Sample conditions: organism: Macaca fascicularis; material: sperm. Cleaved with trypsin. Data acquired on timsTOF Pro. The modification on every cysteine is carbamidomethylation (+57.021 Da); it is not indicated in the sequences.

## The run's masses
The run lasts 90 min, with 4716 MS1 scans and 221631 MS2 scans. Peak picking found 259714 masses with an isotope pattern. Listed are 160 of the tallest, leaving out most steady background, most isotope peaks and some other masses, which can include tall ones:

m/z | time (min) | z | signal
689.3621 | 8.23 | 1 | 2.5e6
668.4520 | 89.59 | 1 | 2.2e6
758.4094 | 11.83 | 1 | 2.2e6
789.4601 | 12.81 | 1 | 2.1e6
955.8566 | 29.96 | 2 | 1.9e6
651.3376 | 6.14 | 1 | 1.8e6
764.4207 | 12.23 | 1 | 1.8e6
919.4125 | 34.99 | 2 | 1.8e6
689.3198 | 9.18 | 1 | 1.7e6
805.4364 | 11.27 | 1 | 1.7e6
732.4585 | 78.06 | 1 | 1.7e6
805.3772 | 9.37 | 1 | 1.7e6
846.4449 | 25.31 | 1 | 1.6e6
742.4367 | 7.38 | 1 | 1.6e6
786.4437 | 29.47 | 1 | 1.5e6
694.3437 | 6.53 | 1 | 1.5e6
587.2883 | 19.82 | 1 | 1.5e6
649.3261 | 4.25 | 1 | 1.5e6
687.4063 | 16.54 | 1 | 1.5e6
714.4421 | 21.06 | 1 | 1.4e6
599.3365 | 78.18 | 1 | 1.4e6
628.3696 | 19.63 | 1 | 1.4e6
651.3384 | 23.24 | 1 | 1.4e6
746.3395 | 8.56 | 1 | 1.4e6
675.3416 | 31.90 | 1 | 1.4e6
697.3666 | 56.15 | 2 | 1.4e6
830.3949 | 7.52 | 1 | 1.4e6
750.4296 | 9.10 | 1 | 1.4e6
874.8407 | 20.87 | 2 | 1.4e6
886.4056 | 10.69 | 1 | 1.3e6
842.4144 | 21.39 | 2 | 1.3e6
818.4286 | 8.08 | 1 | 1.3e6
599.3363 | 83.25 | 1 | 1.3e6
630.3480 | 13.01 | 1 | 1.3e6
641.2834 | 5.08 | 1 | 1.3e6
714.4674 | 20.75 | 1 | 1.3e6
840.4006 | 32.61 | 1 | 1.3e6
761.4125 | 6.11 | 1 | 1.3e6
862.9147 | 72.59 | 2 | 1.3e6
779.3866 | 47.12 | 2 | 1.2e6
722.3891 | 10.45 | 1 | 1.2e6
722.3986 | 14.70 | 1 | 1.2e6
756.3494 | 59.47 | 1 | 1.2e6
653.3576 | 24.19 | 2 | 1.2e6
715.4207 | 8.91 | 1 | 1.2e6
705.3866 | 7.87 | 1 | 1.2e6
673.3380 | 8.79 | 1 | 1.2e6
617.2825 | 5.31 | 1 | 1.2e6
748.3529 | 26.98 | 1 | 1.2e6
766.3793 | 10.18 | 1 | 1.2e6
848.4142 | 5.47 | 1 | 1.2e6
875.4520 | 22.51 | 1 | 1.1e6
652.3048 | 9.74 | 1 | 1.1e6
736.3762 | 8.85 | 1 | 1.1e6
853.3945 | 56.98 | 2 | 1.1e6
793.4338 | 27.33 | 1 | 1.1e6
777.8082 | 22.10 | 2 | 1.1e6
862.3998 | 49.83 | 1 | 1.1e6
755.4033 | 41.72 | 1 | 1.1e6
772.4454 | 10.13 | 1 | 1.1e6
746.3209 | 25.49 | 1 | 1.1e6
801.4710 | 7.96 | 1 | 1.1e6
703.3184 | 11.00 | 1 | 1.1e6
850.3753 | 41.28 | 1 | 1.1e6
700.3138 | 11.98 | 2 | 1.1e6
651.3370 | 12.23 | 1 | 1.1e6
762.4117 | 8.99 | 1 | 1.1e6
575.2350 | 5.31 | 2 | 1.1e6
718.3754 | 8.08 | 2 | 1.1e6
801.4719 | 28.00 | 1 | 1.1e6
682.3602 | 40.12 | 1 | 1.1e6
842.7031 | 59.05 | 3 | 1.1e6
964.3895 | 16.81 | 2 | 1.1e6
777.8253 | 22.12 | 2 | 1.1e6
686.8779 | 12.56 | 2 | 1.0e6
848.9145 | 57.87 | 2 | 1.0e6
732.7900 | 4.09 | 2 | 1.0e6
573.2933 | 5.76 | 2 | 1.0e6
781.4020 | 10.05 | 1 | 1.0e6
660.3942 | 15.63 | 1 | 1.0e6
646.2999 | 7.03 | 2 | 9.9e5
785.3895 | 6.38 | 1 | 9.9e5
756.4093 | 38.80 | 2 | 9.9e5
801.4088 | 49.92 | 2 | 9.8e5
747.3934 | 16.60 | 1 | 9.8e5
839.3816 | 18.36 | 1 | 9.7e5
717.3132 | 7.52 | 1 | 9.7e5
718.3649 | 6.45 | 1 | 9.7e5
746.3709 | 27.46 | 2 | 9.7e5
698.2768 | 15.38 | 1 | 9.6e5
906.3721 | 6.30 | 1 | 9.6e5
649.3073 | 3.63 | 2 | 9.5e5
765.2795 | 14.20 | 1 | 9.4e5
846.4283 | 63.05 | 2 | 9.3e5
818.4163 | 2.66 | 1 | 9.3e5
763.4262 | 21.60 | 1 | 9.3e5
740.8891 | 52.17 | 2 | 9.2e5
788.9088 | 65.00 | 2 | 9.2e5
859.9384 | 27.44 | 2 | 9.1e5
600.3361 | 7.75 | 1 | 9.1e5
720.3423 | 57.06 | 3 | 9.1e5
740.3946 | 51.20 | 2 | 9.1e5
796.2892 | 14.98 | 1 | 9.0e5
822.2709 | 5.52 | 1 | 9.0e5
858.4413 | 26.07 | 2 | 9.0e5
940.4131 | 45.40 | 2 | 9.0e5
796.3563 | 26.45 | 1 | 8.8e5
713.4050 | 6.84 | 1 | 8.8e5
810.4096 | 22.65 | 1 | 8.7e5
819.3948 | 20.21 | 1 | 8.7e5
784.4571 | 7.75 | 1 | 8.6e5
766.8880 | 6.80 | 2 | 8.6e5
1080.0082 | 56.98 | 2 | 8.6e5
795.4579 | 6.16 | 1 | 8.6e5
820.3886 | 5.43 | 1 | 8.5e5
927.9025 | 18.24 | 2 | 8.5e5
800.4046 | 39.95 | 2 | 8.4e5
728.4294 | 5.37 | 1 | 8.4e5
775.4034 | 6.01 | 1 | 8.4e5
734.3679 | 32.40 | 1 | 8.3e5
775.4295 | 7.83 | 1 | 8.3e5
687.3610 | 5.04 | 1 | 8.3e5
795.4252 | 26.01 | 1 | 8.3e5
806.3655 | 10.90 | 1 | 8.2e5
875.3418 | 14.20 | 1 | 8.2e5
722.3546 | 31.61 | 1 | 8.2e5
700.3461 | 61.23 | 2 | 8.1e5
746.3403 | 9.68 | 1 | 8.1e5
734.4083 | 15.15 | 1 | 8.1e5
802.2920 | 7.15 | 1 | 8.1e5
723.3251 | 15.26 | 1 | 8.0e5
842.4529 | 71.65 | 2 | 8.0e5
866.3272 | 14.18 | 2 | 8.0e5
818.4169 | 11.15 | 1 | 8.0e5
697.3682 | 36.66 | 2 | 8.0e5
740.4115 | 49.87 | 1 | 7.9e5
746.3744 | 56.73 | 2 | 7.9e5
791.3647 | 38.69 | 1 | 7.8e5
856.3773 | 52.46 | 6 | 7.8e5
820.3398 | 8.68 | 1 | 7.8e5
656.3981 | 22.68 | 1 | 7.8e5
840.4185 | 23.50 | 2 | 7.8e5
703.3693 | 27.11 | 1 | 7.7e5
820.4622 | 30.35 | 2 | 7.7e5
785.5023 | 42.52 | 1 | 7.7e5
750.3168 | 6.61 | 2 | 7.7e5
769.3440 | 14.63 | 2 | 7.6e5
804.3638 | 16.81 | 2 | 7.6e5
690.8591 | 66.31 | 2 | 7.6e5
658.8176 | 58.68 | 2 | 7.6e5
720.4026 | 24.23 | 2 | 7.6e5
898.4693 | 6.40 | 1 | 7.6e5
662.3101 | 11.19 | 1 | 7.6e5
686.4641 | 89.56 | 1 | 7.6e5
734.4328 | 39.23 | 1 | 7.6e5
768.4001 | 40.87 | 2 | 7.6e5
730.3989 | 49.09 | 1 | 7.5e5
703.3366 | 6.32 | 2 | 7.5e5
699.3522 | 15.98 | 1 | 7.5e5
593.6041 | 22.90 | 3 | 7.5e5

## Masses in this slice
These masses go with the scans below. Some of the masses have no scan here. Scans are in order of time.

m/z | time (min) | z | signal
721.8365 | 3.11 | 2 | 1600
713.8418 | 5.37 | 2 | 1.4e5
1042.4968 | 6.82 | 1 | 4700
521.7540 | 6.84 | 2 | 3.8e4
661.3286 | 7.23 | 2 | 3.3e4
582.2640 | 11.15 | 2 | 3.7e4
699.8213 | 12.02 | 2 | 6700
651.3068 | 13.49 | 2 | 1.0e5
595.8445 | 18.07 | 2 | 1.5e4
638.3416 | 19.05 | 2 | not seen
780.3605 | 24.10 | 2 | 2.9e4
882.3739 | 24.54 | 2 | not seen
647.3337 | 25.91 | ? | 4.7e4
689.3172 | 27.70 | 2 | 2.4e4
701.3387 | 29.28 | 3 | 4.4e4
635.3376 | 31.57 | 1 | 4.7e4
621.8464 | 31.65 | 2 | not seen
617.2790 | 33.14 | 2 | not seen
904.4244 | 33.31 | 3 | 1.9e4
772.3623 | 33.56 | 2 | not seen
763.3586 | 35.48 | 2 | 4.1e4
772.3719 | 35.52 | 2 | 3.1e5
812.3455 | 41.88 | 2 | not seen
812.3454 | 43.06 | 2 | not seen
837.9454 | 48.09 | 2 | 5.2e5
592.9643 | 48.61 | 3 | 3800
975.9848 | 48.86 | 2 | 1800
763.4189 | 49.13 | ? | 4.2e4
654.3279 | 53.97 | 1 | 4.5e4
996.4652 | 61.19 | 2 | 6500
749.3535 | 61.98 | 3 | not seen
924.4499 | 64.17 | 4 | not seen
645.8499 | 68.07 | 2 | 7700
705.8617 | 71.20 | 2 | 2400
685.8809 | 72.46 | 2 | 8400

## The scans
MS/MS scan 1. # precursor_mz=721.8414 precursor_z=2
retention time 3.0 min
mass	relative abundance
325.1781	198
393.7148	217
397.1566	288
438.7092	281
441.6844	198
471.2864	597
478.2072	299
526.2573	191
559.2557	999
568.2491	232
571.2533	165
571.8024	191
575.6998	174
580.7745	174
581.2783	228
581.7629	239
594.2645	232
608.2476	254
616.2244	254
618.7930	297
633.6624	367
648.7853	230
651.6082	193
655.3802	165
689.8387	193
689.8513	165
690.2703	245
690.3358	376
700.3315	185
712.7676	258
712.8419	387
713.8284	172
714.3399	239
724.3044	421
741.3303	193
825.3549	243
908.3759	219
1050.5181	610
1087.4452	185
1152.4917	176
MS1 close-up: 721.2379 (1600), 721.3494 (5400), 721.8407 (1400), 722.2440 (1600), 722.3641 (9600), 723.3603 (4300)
Rank 1: TYQGHHTM[Oxidation]PVQK (medium, 70%)
What each peak is: 471.29 is y4 | 580.77 is y10-18^2 | 581.28 is y10-18^2 isotope | 648.79 is b11^2 | 689.84 is precursor-64^2 | 724.30 is b6 | 825.35 is b7

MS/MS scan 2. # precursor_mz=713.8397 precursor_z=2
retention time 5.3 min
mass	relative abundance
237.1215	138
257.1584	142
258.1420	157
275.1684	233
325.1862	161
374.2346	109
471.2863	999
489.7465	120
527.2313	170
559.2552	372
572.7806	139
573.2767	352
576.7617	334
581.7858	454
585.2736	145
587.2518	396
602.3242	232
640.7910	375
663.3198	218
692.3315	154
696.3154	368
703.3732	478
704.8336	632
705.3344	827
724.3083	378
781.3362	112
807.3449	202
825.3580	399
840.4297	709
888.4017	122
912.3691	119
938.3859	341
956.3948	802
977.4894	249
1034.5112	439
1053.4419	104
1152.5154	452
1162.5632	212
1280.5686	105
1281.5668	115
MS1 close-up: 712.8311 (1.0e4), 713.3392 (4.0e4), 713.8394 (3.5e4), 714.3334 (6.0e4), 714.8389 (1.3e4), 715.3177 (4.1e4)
Rank 1: TYQGHHTMPVQK (high, 99%)
What each peak is: 237.12 is a2 | 257.16 is y2-18 | 258.14 is y2-17 | 275.17 is y2 | 325.19 is internal PVQ | 374.23 is y3 | 471.29 is y4 | 527.23 is b9^2 | 559.26 is a5 | 572.78 is y10-18^2 | 573.28 is y10-17^2 | 576.76 is b10^2 | 581.79 is y10^2 | 587.25 is b5 | 602.32 is y5 | 640.79 is b11^2 | 663.32 is y11^2 | 696.32 is a6 | 703.37 is y6 | 704.83 is precursor-18^2 | 705.33 is precursor-17^2 | 724.31 is b6 | 807.34 is b7-18 | 825.36 is b7 | 840.43 is y7 | 938.39 is b8-18 | 956.39 is b8 | 977.49 is y8 | 1034.51 is y9 | 1053.44 is b9 | 1152.52 is b10 | 1162.56 is y10 | 1280.57 is b11 | 1281.57 is b11 isotope

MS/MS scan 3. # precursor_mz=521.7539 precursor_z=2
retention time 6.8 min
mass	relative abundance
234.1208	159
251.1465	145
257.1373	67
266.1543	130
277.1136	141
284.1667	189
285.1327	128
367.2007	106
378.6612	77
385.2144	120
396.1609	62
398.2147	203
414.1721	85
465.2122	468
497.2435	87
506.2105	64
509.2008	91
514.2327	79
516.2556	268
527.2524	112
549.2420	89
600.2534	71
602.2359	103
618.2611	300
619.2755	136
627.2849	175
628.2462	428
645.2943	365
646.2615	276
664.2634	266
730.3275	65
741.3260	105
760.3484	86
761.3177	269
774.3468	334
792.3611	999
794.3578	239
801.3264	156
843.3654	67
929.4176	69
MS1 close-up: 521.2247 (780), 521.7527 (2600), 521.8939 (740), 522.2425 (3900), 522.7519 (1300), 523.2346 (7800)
Rank 1: LHFEMTHK (high, 99%)
What each peak is: 251.15 is b2 | 257.14 is internal HF-28 | 277.11 is internal FE | 284.17 is y2 | 285.13 is internal HF | 367.20 is y3-18 | 385.21 is y3 | 396.16 is internal HFE-18 | 398.21 is b3 | 414.17 is internal HFE | 465.21 is y7^2 | 509.20 is internal FEMT | 516.26 is y4 | 527.25 is b4 | 627.28 is y5-18 | 645.29 is y5 | 741.33 is b6-18 | 774.35 is y6-18 | 792.36 is y6 | 929.42 is y7

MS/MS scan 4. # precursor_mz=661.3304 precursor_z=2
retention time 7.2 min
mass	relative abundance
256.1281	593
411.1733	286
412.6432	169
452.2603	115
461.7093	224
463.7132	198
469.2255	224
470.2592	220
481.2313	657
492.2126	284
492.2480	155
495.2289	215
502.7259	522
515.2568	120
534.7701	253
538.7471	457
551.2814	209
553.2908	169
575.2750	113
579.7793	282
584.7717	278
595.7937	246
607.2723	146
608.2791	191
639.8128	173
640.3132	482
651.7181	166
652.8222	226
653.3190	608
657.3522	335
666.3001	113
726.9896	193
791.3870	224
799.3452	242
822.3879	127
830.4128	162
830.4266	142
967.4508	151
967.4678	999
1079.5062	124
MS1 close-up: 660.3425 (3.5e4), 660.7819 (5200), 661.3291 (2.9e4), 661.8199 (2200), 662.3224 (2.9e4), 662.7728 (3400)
Rank 1: PGTVHSSWHSVK (medium, 75%)
What each peak is: 256.13 is b3 | 411.17 is internal SWH | 452.26 is y4-18 | 492.25 is b5 | 495.23 is b9^2 | 538.75 is b10^2 | 652.82 is precursor-17^2 | 830.41 is y7 | 967.47 is y8

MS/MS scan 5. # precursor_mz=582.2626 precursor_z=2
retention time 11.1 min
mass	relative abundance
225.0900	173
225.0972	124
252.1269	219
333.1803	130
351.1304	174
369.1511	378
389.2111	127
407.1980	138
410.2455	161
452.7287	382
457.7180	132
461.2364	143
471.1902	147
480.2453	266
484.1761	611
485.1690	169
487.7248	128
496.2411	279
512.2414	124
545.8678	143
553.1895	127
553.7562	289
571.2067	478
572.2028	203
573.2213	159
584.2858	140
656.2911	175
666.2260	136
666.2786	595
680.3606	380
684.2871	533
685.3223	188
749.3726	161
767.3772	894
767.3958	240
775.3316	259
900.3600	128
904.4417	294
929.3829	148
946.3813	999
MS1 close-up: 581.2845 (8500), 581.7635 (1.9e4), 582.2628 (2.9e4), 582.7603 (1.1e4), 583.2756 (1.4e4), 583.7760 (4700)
Rank 1: GDSHSSIFDAK (high, 99%)
What each peak is: 225.10 is internal SH | 333.18 is y3 | 452.73 is y8^2 | 480.25 is y4 | 484.18 is b5 | 487.72 is y9-17^2 | 496.24 is y9^2 | 553.19 is b6-18 | 553.76 is y10^2 | 571.21 is b6 | 666.28 is b7-18 | 680.36 is y6 | 684.29 is b7 | 749.37 is y7-18 | 767.40 is y7 | 904.44 is y8 | 946.38 is b9

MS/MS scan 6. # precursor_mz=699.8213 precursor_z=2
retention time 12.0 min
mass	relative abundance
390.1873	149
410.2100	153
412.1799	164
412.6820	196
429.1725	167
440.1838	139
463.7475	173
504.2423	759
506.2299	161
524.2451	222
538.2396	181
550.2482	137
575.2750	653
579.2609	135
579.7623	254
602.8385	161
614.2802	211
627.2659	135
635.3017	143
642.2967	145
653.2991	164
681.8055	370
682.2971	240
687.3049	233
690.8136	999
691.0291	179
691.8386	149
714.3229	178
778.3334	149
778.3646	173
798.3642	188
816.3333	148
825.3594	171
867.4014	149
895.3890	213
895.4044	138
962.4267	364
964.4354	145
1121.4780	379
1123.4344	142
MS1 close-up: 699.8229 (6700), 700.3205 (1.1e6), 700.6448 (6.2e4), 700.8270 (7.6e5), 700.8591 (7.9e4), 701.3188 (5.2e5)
Rank 1: EIGHSYHAPEMK (high, 99%)
What each peak is: 412.68 is b7^2 | 504.24 is y4 | 506.23 is b5-18 | 524.25 is b5 | 550.25 is y9^2 | 575.28 is y5 | 635.30 is y11^2 | 687.30 is b6 | 690.81 is precursor-18^2 | 867.40 is a8 | 895.40 is b8 | 962.43 is y8 | 1121.48 is b10

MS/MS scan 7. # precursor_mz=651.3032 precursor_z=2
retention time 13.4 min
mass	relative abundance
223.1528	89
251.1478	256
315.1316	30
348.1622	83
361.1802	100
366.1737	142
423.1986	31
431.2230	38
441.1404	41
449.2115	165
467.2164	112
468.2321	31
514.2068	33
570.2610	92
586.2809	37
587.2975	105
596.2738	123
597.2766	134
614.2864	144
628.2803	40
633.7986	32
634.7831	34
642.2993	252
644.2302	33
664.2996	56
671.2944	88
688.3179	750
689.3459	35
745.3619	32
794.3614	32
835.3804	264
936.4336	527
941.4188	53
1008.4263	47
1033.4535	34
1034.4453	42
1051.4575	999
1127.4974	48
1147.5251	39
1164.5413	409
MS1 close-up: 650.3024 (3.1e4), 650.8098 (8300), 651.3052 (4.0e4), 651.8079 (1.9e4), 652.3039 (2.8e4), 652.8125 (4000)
Rank 1: HLDTFPTEADR (high, 99%)
What each peak is: 223.15 is a2 | 251.15 is b2 | 348.16 is b3-18 | 361.18 is y3 | 366.17 is b3 | 449.21 is b4-18 | 467.22 is b4 | 514.21 is internal PTEAD | 596.27 is b5-18 | 614.29 is b5 | 642.30 is precursor-18^2 | 671.29 is y6-17 | 688.32 is y6 | 835.38 is y7 | 936.43 is y8 | 941.42 is b8 | 1033.45 is y9-18 | 1051.46 is y9 | 1127.50 is b10 | 1164.54 is y10

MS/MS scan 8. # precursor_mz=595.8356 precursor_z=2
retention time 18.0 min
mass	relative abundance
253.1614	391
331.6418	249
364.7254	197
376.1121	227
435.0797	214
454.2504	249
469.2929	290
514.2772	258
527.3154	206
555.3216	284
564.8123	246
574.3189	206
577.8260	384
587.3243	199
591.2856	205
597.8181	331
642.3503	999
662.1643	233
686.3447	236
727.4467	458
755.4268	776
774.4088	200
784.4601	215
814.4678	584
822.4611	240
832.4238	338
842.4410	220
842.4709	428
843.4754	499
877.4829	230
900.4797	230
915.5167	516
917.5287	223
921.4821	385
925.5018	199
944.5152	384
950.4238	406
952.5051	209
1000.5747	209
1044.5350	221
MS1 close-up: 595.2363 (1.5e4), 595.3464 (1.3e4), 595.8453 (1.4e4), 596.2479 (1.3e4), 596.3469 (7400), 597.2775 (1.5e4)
Rank 1: LRPTSSISTTK (high, 99%)
What each peak is: 253.16 is b2-17 | 514.28 is b10-17^2 | 555.32 is b5 | 587.32 is precursor-17^2 | 642.35 is b6 | 755.43 is b7 | 814.47 is a8 | 842.47 is b8 | 921.48 is y9 | 925.50 is b9-18

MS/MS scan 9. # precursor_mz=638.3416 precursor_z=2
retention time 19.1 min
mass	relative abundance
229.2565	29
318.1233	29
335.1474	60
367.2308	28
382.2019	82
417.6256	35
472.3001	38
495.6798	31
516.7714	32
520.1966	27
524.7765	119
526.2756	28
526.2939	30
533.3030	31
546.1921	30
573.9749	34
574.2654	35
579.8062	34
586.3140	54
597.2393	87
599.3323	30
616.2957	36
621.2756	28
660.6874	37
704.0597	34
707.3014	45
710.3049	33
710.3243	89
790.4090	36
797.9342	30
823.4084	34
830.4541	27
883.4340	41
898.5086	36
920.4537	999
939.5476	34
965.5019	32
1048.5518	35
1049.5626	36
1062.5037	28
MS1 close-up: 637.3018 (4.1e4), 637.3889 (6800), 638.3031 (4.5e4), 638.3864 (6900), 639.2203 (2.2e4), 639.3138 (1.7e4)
Rank 1: VQKPIIFDCR (high, 99%)
What each peak is: 318.12 is y2-17 | 335.15 is y2 | 524.78 is y8^2 | 579.81 is y9-18^2 | 586.31 is internal PIIFD | 597.24 is y4 | 710.32 is y5 | 823.41 is y6 | 920.45 is y7 | 1048.55 is y8 | 1049.56 is y8 isotope

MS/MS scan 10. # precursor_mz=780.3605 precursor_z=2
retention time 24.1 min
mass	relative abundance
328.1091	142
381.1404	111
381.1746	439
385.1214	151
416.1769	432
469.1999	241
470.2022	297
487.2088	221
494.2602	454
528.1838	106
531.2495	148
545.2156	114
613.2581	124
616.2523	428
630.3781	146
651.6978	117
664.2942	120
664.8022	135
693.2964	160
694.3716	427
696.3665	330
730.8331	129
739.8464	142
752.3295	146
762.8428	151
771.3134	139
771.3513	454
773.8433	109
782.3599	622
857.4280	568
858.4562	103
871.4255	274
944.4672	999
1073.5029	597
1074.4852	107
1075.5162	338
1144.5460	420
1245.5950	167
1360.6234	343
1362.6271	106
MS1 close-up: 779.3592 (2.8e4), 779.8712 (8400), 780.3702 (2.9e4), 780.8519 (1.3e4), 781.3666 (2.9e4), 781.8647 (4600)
Rank 1: AQDTAESYSLISM[Oxidation]K (high, 99%)
What each peak is: 381.17 is y3 | 416.18 is b4 | 469.20 is b5-18 | 487.21 is b5 | 494.26 is y4 | 616.25 is b6 | 630.38 is y6-64 | 694.37 is y6 | 771.35 is precursor-18^2 | 857.43 is y7 | 944.47 is y8 | 1073.50 is y9 | 1144.55 is y10 | 1245.60 is y11 | 1360.62 is y12

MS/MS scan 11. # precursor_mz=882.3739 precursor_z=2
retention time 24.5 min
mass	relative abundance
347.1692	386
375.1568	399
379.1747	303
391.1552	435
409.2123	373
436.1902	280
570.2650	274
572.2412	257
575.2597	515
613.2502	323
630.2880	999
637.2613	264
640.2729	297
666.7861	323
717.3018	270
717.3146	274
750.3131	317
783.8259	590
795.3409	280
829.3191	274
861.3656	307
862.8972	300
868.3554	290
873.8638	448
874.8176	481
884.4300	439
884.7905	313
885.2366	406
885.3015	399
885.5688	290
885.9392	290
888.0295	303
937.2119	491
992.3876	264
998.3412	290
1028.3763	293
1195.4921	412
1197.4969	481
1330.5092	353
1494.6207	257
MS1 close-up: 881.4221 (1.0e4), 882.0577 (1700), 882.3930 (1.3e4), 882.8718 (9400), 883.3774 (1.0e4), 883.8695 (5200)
Rank 1: TPAYHAENYSPEDNR (medium, 70%)
What each peak is: 570.27 is b5 | 613.25 is y5-17 | 630.29 is y5 | 717.31 is y6 | 873.86 is precursor-17^2 | 1494.62 is y12

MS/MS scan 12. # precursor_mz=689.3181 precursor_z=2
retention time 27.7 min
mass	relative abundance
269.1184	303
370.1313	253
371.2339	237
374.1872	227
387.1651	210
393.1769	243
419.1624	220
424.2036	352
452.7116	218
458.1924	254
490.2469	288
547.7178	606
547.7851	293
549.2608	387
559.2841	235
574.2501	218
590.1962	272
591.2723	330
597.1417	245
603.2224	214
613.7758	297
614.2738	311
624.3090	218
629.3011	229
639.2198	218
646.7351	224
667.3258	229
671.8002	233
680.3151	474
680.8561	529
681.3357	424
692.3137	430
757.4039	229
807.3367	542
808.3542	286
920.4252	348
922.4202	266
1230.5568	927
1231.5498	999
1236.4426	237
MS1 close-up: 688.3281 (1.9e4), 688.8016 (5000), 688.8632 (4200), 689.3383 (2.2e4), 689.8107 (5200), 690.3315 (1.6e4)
Rank 1: FQ[Ammonia-loss]QAIDTWEEK (very low, 20%) / FQQ[Ammonia-loss]AIDTWEEK (very low, 20%)
Same sequence; the site is what is uncertain.
What each peak is, taking the likeliest candidate: 370.13 is b3-17 | 387.17 is b3 | 458.19 is b4 | 574.25 is y4-17 | 591.27 is y4 | 680.32 is precursor-18^2 | 692.31 is y5 | 807.34 is y6 | 920.43 is y7 | 1230.56 is y10 | 1231.55 is b10

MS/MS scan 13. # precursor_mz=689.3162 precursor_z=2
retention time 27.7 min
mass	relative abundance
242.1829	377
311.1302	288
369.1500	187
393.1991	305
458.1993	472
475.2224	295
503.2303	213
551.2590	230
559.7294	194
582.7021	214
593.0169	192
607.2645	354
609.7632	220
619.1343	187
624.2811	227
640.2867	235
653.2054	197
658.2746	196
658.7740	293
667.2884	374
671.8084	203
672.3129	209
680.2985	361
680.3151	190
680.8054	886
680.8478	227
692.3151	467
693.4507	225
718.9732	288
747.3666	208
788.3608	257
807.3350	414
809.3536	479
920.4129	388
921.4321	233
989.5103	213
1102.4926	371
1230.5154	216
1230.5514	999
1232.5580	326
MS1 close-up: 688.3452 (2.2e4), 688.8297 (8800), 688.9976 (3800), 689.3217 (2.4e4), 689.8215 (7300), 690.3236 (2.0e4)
Rank 1: no confident match

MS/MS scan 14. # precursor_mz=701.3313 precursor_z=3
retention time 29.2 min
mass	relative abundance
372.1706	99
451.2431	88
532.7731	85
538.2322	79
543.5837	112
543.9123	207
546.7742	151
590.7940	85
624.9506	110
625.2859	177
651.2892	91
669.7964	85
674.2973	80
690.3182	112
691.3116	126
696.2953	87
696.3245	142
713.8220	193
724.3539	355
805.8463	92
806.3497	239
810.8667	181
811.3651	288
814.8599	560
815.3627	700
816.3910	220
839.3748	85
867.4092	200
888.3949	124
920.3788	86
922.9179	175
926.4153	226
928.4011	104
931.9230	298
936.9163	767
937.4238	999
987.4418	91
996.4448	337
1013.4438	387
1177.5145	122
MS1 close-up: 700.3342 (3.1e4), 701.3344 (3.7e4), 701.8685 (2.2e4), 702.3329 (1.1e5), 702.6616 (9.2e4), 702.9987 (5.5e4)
Rank 1: TKPFPWGDGNHTLFHNPH (low, 60%)
What each peak is: 651.29 is y5 | 806.35 is y14-17^2 | 814.86 is y14^2 | 815.36 is y14^2 isotope | 888.39 is y15^2 | 928.40 is y16-17^2 | 936.92 is y16^2 | 937.42 is y16^2 isotope

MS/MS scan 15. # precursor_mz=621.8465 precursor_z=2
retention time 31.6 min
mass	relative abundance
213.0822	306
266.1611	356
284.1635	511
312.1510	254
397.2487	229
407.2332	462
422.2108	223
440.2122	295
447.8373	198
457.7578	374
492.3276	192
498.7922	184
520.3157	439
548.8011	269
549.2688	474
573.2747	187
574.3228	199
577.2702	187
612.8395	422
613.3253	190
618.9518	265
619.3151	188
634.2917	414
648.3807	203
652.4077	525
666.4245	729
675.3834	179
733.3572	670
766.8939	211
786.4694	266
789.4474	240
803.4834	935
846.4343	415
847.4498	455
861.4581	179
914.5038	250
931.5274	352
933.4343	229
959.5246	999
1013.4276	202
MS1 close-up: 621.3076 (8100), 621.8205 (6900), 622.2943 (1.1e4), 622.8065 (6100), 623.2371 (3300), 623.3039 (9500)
Rank 1: PDVQHGVLIHK (high, 99%)
What each peak is: 213.08 is b2 | 266.16 is y2-18 | 284.16 is a3 | 312.15 is b3 | 397.25 is y3 | 422.21 is internal VQHG | 440.21 is b4 | 457.76 is y8-17^2 | 492.33 is y4-18 | 548.80 is b10^2 | 577.27 is b5 | 612.84 is precursor-18^2 | 613.33 is precursor-17^2 | 634.29 is b6 | 666.42 is y6 | 733.36 is b7 | 786.47 is y7-17 | 803.48 is y7 | 846.43 is b8 | 914.50 is y8-17 | 931.53 is y8 | 959.52 is b9

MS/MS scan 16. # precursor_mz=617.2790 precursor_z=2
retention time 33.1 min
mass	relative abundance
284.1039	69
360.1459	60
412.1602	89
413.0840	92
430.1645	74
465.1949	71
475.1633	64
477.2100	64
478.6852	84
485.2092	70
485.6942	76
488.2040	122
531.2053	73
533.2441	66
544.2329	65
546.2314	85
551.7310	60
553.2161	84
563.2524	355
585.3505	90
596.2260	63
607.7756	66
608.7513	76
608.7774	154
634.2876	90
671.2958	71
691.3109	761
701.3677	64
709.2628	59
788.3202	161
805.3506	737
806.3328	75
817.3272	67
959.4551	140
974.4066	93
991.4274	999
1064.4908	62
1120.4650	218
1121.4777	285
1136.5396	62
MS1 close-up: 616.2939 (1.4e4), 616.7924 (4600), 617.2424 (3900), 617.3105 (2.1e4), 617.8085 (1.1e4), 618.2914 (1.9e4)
Rank 1: IEWNGAWSDR (high, 99%)
What each peak is: 360.15 is y3-17 | 412.16 is internal EWN-18 | 430.16 is internal EWN | 551.73 is y9-18^2 | 563.25 is y4 | 634.29 is y5 | 691.31 is y6 | 788.32 is y7-17 | 805.35 is y7 | 974.41 is y8-17 | 991.43 is y8 | 1120.47 is y9 | 1121.48 is y9 isotope

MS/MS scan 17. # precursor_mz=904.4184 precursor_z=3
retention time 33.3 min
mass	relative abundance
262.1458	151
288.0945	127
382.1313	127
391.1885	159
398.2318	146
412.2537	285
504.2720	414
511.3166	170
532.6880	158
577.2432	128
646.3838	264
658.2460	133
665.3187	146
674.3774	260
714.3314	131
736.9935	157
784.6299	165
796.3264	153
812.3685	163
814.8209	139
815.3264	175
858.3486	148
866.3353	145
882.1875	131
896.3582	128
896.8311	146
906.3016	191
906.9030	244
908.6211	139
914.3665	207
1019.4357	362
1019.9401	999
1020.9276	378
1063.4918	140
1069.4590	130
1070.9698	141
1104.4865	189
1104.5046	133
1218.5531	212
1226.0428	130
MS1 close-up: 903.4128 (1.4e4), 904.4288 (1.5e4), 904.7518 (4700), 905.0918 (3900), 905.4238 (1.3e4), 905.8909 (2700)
Rank 1: YLNLAVPIHSCEVQPTHCSQDSR (low, 60%)
What each peak is: 262.15 is y2 | 391.19 is b3 | 398.23 is internal NLAV | 504.27 is b4 | 646.38 is a6 | 674.38 is b6 | 812.37 is y21^3 | 914.37 is y15^2 | 1019.44 is y17^2 | 1069.46 is y9-18 | 1104.50 is y19^2

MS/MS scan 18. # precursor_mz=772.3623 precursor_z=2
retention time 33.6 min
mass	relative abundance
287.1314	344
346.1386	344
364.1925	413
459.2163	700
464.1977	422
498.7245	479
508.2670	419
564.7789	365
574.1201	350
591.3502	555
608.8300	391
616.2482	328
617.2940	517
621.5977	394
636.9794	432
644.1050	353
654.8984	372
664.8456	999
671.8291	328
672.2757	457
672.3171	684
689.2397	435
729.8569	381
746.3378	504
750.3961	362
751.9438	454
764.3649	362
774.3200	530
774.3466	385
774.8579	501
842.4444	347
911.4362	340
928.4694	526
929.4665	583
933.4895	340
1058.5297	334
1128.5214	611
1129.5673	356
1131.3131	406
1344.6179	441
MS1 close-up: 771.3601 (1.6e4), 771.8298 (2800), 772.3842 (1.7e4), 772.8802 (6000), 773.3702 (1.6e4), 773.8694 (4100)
Against scan 10, the neutral mass is about 16.00 Da lighter. Shared peaks include scan 10's b6. Moved by the same mass: scan 10's y8 to 928.47, y12 to 1344.62.
Rank 1: AQDTAESYSLISMK (fairly high, 90%)
What each peak is: 287.13 is a3 | 564.78 is y10^2 | 591.35 is y5 | 616.25 is b6 | 911.44 is y8-17 | 928.47 is y8 | 929.47 is y8 isotope | 1344.62 is y12

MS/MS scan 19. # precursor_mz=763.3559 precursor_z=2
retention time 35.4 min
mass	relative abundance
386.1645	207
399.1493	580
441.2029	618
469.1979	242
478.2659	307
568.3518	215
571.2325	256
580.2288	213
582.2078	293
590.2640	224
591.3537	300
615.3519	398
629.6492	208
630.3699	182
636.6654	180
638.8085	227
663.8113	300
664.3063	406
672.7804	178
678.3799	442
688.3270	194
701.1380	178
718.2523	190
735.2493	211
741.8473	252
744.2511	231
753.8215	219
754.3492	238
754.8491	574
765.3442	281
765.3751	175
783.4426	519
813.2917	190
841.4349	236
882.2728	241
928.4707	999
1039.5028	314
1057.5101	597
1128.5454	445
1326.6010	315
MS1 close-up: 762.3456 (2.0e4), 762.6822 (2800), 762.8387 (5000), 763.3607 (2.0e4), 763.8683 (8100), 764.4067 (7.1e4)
Rank 1: AQD[Dehydrated]TAESYSLISMK (low, 50%) / AQDT[Dehydrated]AESYSLISMK (low, 40%)
Same sequence; the site is what is uncertain.
What each peak is, taking the likeliest candidate: 399.15 is internal D[Dehydrated]TAE | 441.20 is a5 | 469.20 is b5 | 478.27 is y4 | 580.23 is b6-18 | 591.35 is y5 | 663.81 is y12^2 | 678.38 is y6 | 754.35 is precursor-18^2 | 754.85 is precursor-17^2 | 841.43 is y7 | 928.47 is y8 | 1039.50 is y9-18 | 1057.51 is y9 | 1128.55 is y10 | 1326.60 is y12

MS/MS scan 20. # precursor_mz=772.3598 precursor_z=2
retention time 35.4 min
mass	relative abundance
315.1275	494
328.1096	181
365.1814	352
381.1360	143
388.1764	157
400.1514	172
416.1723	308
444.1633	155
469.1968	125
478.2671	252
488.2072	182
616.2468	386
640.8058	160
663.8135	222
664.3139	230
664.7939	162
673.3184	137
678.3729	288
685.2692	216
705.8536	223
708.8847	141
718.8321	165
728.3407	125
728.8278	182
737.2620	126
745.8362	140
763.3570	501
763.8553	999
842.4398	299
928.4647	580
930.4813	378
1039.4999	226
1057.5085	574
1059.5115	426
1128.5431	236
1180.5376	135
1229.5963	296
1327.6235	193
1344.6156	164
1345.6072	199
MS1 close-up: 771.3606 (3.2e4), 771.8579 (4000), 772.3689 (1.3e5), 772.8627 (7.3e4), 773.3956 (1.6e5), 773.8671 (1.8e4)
Same precursor as scan 18, but 2 min later. The peaks in common include scan 18's b6, y8 and y12.
Rank 1: AQDTAESYSLISMK (high, 99%)
What each peak is: 315.13 is b3 | 365.18 is y3 | 388.18 is a4 | 416.17 is b4 | 469.20 is b5-18 | 478.27 is y4 | 616.25 is b6 | 663.81 is y12-18^2 | 664.31 is y12-18^2 isotope | 678.37 is y6 | 685.27 is b7-18 | 728.34 is y13-17^2 | 763.36 is precursor-18^2 | 763.86 is precursor-17^2 | 928.46 is y8 | 1039.50 is y9-18 | 1057.51 is y9 | 1128.54 is y10 | 1229.60 is y11 | 1344.62 is y12

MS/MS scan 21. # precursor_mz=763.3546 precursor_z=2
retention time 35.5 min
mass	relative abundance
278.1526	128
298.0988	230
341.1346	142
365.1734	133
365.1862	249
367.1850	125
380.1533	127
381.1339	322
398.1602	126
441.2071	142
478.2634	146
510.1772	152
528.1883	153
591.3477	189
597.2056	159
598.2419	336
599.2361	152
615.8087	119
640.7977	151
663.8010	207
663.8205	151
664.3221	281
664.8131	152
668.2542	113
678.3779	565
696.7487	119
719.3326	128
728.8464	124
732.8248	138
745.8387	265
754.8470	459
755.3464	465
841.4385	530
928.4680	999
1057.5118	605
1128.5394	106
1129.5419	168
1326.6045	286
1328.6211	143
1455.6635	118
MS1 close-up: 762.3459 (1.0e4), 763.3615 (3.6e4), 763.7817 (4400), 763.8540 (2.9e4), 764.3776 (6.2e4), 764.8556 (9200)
Rank 1: AQDT[Dehydrated]AESYSLISMK (low, 45%) / AQD[Dehydrated]TAESYSLISMK (low, 40%)
Same sequence; the site is what is uncertain.
What each peak is, taking the likeliest candidate: 278.15 is y2 | 298.10 is b3-17 | 365.19 is y3 | 380.15 is b4-18 | 381.13 is b4-17 | 398.16 is b4 | 478.26 is y4 | 591.35 is y5 | 598.24 is b6 | 663.82 is y12^2 | 668.25 is b7-17 | 678.38 is y6 | 719.33 is y13-17^2 | 754.85 is precursor-17^2 | 755.35 is precursor-17^2 isotope | 841.44 is y7 | 928.47 is y8 | 1057.51 is y9 | 1128.54 is y10 | 1326.60 is y12

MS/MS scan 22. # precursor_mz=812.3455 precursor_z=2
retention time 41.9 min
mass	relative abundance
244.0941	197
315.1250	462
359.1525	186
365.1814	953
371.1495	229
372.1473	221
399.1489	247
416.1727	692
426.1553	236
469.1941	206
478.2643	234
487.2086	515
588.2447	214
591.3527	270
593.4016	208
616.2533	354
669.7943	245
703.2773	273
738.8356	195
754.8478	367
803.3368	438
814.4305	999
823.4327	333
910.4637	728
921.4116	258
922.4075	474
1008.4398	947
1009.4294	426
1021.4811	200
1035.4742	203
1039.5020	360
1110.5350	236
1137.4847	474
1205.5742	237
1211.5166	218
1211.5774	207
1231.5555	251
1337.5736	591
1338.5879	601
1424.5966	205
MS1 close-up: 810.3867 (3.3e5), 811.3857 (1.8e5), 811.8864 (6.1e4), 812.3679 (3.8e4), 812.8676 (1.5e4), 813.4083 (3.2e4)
Compared with scan 18, this peptide measures about 79.97 Da heavier. The peaks in common include scan 18's b6 and y5. Moved by the same mass: scan 18's y8 to 1008.44, y12 to 1424.60.
Rank 1: AQDTAESYS[Phospho]LISMK (high, 99%)
What each peak is: 315.13 is b3 | 365.18 is y3 | 399.15 is b4-17 | 416.17 is b4 | 469.19 is b5-18 | 478.26 is y4 | 487.21 is b5 | 591.35 is y5 | 616.25 is b6 | 703.28 is b7 | 803.34 is precursor-18^2 | 823.43 is y7-98 | 910.46 is y8-98 | 921.41 is y7 | 1008.44 is y8 | 1039.50 is y9-98 | 1110.54 is y10-98 | 1137.48 is y9 | 1211.58 is y11-98 | 1424.60 is y12

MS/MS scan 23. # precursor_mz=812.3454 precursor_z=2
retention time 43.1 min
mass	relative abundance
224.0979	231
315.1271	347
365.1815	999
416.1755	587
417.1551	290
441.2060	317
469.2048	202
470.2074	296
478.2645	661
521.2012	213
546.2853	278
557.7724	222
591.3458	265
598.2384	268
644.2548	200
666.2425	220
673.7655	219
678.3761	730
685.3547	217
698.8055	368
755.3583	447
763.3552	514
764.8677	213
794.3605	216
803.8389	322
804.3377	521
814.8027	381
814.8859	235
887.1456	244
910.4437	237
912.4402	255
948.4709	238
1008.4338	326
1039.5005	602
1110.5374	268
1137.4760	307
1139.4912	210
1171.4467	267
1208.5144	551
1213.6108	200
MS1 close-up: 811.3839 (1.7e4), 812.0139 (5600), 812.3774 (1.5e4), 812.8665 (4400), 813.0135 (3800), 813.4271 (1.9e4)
The same precursor as scan 22. A modification may sit on another residue here, which would move the fragments between the two sites. The peaks in common include scan 22's b3, b4, y3, y4, y5, y8 and y9.
Rank 1: AQDTAES[Phospho]YSLISMK (high, 98%)
What each peak is: 315.13 is b3 | 365.18 is y3 | 416.18 is b4 | 417.16 is internal DTAE | 469.20 is b5-18 | 478.26 is y4 | 591.35 is y5 | 598.24 is b6-18 | 678.38 is y6 | 763.36 is precursor-98^2 | 803.84 is precursor-17^2 | 804.34 is precursor-17^2 isotope | 1008.43 is y8 | 1039.50 is y9-98 | 1110.54 is y10-98 | 1137.48 is y9 | 1208.51 is y10

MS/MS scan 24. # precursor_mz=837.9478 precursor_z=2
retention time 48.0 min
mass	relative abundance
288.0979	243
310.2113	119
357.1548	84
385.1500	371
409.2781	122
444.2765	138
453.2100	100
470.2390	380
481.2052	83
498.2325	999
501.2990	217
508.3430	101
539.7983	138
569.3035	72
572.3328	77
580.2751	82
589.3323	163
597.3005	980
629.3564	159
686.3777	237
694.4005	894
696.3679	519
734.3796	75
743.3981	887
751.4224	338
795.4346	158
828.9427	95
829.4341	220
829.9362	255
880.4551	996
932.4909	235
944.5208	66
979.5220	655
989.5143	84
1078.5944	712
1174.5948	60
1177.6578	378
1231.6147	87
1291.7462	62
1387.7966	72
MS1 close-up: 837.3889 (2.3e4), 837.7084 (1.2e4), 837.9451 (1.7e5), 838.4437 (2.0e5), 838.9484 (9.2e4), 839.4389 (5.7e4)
Rank 1: [Acetyl]-MNPIVVVHGGGAGPISK (high, 99%)
What each peak is: 288.10 is b2 | 310.21 is internal PIV | 357.15 is a3 | 385.15 is b3 | 409.28 is internal PIVV | 444.28 is y4 | 470.24 is a4 | 481.21 is b4-17 | 498.23 is b4 | 501.30 is y5 | 508.34 is internal PIVVV | 539.80 is y12^2 | 569.30 is a5 | 572.33 is y6 | 580.28 is b5-17 | 589.33 is y13^2 | 597.30 is b5 | 629.36 is y7 | 686.38 is y8 | 694.40 is y15^2 | 696.37 is b6 | 743.40 is y9 | 751.42 is y16^2 | 795.43 is b7 | 828.94 is precursor-18^2 | 829.43 is precursor-17^2 | 829.94 is precursor-17^2 isotope | 880.46 is y10 | 932.49 is b8 | 979.52 is y11 | 989.51 is b9 | 1078.59 is y12 | 1174.59 is b12 | 1177.66 is y13 | 1231.61 is b13 | 1387.80 is y15

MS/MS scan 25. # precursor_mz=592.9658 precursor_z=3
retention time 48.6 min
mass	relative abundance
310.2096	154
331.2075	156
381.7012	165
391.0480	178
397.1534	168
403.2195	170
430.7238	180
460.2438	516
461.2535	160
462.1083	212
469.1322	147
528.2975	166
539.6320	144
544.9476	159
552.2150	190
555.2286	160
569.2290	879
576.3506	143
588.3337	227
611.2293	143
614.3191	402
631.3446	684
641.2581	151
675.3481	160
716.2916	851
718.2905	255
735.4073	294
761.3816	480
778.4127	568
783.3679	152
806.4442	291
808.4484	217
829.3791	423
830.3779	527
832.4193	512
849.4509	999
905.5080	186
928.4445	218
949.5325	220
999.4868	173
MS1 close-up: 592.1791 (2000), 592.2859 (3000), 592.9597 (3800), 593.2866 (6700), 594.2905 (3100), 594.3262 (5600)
Rank 1: THSDQFLVAFK[Carbamyl]EVGR (fairly high, 90%)
What each peak is: 331.21 is y3 | 460.24 is y4 | 569.23 is b5 | 614.32 is y5-17 | 631.34 is y5 | 716.29 is b6 | 761.38 is y6-17 | 778.41 is y6 | 829.38 is b7 | 832.42 is y7-17 | 849.45 is y7 | 928.44 is b8 | 999.49 is b9

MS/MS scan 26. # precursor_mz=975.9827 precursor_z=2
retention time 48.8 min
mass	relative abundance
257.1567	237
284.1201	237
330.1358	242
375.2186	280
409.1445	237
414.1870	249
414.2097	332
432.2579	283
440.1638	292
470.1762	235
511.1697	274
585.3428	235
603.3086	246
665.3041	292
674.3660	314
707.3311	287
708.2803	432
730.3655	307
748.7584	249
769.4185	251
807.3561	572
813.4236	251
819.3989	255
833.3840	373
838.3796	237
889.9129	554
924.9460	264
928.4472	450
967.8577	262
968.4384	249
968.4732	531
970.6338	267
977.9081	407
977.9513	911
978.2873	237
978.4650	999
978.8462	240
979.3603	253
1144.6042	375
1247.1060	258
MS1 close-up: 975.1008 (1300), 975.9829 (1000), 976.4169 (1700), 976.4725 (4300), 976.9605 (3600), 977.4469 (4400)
Rank 1: no reliable match

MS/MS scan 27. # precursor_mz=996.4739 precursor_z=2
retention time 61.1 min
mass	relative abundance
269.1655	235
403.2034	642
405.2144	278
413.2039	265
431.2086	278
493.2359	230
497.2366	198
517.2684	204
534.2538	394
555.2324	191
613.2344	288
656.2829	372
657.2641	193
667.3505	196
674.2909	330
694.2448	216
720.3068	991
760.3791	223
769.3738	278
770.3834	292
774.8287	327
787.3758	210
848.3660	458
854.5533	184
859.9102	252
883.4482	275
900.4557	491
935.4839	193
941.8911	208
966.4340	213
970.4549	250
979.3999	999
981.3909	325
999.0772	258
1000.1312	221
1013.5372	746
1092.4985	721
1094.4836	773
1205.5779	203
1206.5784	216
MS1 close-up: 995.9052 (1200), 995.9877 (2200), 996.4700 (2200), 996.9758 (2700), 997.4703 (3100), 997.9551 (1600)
Rank 1: LTTDQDLLLMQEGMPMR (high, 98%)
What each peak is: 403.20 is y3 | 413.20 is b4-18 | 431.21 is b4 | 534.25 is y4 | 656.28 is b6-18 | 657.26 is b6-17 | 674.29 is b6 | 720.31 is y6 | 769.37 is b7-18 | 787.38 is b7 | 848.37 is y7 | 900.46 is b8 | 979.40 is y8 | 1013.54 is b9 | 1092.50 is y9 | 1205.58 is y10 | 1206.58 is y10 isotope

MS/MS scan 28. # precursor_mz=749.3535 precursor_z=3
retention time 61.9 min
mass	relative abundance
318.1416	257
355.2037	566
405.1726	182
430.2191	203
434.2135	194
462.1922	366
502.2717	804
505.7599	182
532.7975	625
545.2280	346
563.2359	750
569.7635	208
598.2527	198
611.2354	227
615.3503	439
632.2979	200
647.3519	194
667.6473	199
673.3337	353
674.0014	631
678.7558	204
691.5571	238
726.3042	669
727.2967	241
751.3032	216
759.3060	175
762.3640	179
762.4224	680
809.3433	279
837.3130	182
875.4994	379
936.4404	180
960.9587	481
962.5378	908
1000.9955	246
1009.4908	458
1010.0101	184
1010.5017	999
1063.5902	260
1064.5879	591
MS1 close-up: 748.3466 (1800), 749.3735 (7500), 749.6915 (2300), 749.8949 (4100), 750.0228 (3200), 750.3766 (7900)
Rank 1: [Acetyl]-GEPSGGYTYTQTSIFLFHAK (fairly high, 90%)
What each peak is: 355.20 is y3 | 462.19 is internal PSGGY | 502.27 is y4 | 563.24 is internal PSGGYT | 615.35 is y5 | 673.33 is y18^3 | 762.42 is y6 | 875.50 is y7 | 960.96 is y17^2 | 962.54 is y8 | 1001.00 is y18-17^2 | 1009.49 is y18^2 | 1063.59 is y9

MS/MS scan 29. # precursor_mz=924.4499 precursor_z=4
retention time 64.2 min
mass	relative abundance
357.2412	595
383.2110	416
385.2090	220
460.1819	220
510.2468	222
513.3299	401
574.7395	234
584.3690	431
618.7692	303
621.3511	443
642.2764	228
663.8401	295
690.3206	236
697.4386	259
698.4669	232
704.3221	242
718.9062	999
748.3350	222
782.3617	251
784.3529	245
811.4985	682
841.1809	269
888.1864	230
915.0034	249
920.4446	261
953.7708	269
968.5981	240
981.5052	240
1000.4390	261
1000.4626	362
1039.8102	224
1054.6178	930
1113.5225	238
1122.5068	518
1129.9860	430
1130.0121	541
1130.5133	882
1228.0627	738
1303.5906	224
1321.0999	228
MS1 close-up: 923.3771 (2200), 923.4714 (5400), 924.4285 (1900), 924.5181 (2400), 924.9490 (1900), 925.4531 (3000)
Rank 1: LGIHSESCHGWILGEHGDSSVPVWSGVNIAGVPLK (low, 60%)
What each peak is: 357.24 is y3 | 513.33 is y5 | 584.37 is y6 | 718.91 is y14^2 | 811.50 is y8 | 1054.62 is y11 | 1113.52 is b32^3 | 1130.01 is b21^2 | 1130.51 is b21^2 isotope | 1228.06 is b23^2 | 1321.10 is b24^2

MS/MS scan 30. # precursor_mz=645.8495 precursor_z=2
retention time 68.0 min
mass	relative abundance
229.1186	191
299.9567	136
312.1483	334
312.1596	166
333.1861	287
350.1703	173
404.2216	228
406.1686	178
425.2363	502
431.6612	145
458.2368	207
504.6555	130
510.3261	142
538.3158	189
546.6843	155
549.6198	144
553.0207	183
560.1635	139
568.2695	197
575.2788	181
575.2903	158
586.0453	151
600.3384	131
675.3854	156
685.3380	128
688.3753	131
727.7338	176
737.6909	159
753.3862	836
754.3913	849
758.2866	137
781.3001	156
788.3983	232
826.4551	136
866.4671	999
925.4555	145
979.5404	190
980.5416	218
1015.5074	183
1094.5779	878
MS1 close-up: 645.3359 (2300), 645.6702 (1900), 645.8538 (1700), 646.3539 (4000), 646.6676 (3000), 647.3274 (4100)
Rank 1: PVDILSYVAWK (high, 99%)
What each peak is: 312.16 is b3 | 333.19 is y2 | 350.17 is internal SYV | 404.22 is y3 | 425.24 is b4 | 510.33 is a5 | 538.32 is b5 | 753.39 is y6 | 788.40 is b7 | 866.47 is y7 | 979.54 is y8 | 980.54 is y8 isotope | 1094.58 is y9

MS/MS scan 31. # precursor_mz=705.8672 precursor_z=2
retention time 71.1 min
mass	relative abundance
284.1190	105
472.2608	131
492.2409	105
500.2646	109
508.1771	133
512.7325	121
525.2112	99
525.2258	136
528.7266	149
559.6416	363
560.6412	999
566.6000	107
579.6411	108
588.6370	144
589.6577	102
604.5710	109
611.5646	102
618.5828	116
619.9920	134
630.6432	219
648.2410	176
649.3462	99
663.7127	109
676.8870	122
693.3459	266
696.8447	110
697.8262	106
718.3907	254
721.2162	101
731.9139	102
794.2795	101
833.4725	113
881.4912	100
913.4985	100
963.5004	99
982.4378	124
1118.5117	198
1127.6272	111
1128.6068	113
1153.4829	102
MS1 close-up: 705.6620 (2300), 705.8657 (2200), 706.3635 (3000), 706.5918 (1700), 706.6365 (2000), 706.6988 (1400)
Rank 1: PADPAQLAAQMLGK (very low, 30%)
What each peak is: 284.12 is b3 | 693.35 is b7 | 718.39 is y7 | 963.50 is b10 | 1127.63 is y11

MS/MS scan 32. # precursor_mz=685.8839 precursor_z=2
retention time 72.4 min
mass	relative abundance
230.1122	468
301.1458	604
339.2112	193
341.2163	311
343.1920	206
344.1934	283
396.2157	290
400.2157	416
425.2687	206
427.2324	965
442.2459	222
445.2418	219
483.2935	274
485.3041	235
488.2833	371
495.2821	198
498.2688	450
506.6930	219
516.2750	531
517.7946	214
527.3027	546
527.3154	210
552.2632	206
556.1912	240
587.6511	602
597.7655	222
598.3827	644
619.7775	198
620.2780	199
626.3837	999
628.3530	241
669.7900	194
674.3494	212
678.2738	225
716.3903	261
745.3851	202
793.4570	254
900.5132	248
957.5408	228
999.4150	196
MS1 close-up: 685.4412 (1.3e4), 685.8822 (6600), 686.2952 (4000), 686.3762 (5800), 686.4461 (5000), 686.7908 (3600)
Rank 1: VAALTGLPFVTAPN (low, 40%)
What each peak is: 230.11 is y2 | 301.15 is y3 | 626.38 is b7 | 745.39 is y7

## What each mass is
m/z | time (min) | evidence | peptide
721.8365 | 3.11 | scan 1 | TYQGHHTM[Oxidation]PVQK (uncertain)
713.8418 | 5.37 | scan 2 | TYQGHHTMPVQK
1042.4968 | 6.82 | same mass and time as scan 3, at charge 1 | LHFEMTHK
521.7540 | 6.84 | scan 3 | LHFEMTHK
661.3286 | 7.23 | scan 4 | PGTVHSSWHSVK (uncertain)
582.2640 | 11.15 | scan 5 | GDSHSSIFDAK
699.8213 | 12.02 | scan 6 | EIGHSYHAPEMK
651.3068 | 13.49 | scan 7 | HLDTFPTEADR
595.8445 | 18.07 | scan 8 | LRPTSSISTTK
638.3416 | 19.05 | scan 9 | VQKPIIFDCR
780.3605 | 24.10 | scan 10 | AQDTAESYSLISM[Oxidation]K
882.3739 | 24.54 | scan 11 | TPAYHAENYSPEDNR (uncertain)
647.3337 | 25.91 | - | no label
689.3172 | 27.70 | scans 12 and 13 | FQ[Ammonia-loss]QAIDTWEEK (only a guess)
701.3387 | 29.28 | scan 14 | TKPFPWGDGNHTLFHNPH (uncertain)
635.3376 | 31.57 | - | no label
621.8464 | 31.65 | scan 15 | PDVQHGVLIHK
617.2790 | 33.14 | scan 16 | IEWNGAWSDR
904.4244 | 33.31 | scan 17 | YLNLAVPIHSCEVQPTHCSQDSR (uncertain)
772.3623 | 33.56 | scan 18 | AQDTAESYSLISMK
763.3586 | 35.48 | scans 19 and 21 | AQD[Dehydrated]TAESYSLISMK (site uncertain)
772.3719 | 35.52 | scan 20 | AQDTAESYSLISMK
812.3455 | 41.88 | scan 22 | AQDTAESYS[Phospho]LISMK
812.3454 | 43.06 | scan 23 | AQDTAES[Phospho]YSLISMK
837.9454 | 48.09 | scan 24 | [Acetyl]-MNPIVVVHGGGAGPISK
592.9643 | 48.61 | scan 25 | THSDQFLVAFK[Carbamyl]EVGR
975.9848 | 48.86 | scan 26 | no label
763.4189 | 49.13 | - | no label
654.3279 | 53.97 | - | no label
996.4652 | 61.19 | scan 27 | LTTDQDLLLMQEGMPMR
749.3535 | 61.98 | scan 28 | [Acetyl]-GEPSGGYTYTQTSIFLFHAK
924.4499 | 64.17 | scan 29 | LGIHSESCHGWILGEHGDSSVPVWSGVNIAGVPLK (uncertain)
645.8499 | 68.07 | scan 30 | PVDILSYVAWK
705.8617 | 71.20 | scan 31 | PADPAQLAAQMLGK (only a guess)
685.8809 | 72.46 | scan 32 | VAALTGLPFVTAPN (only a guess)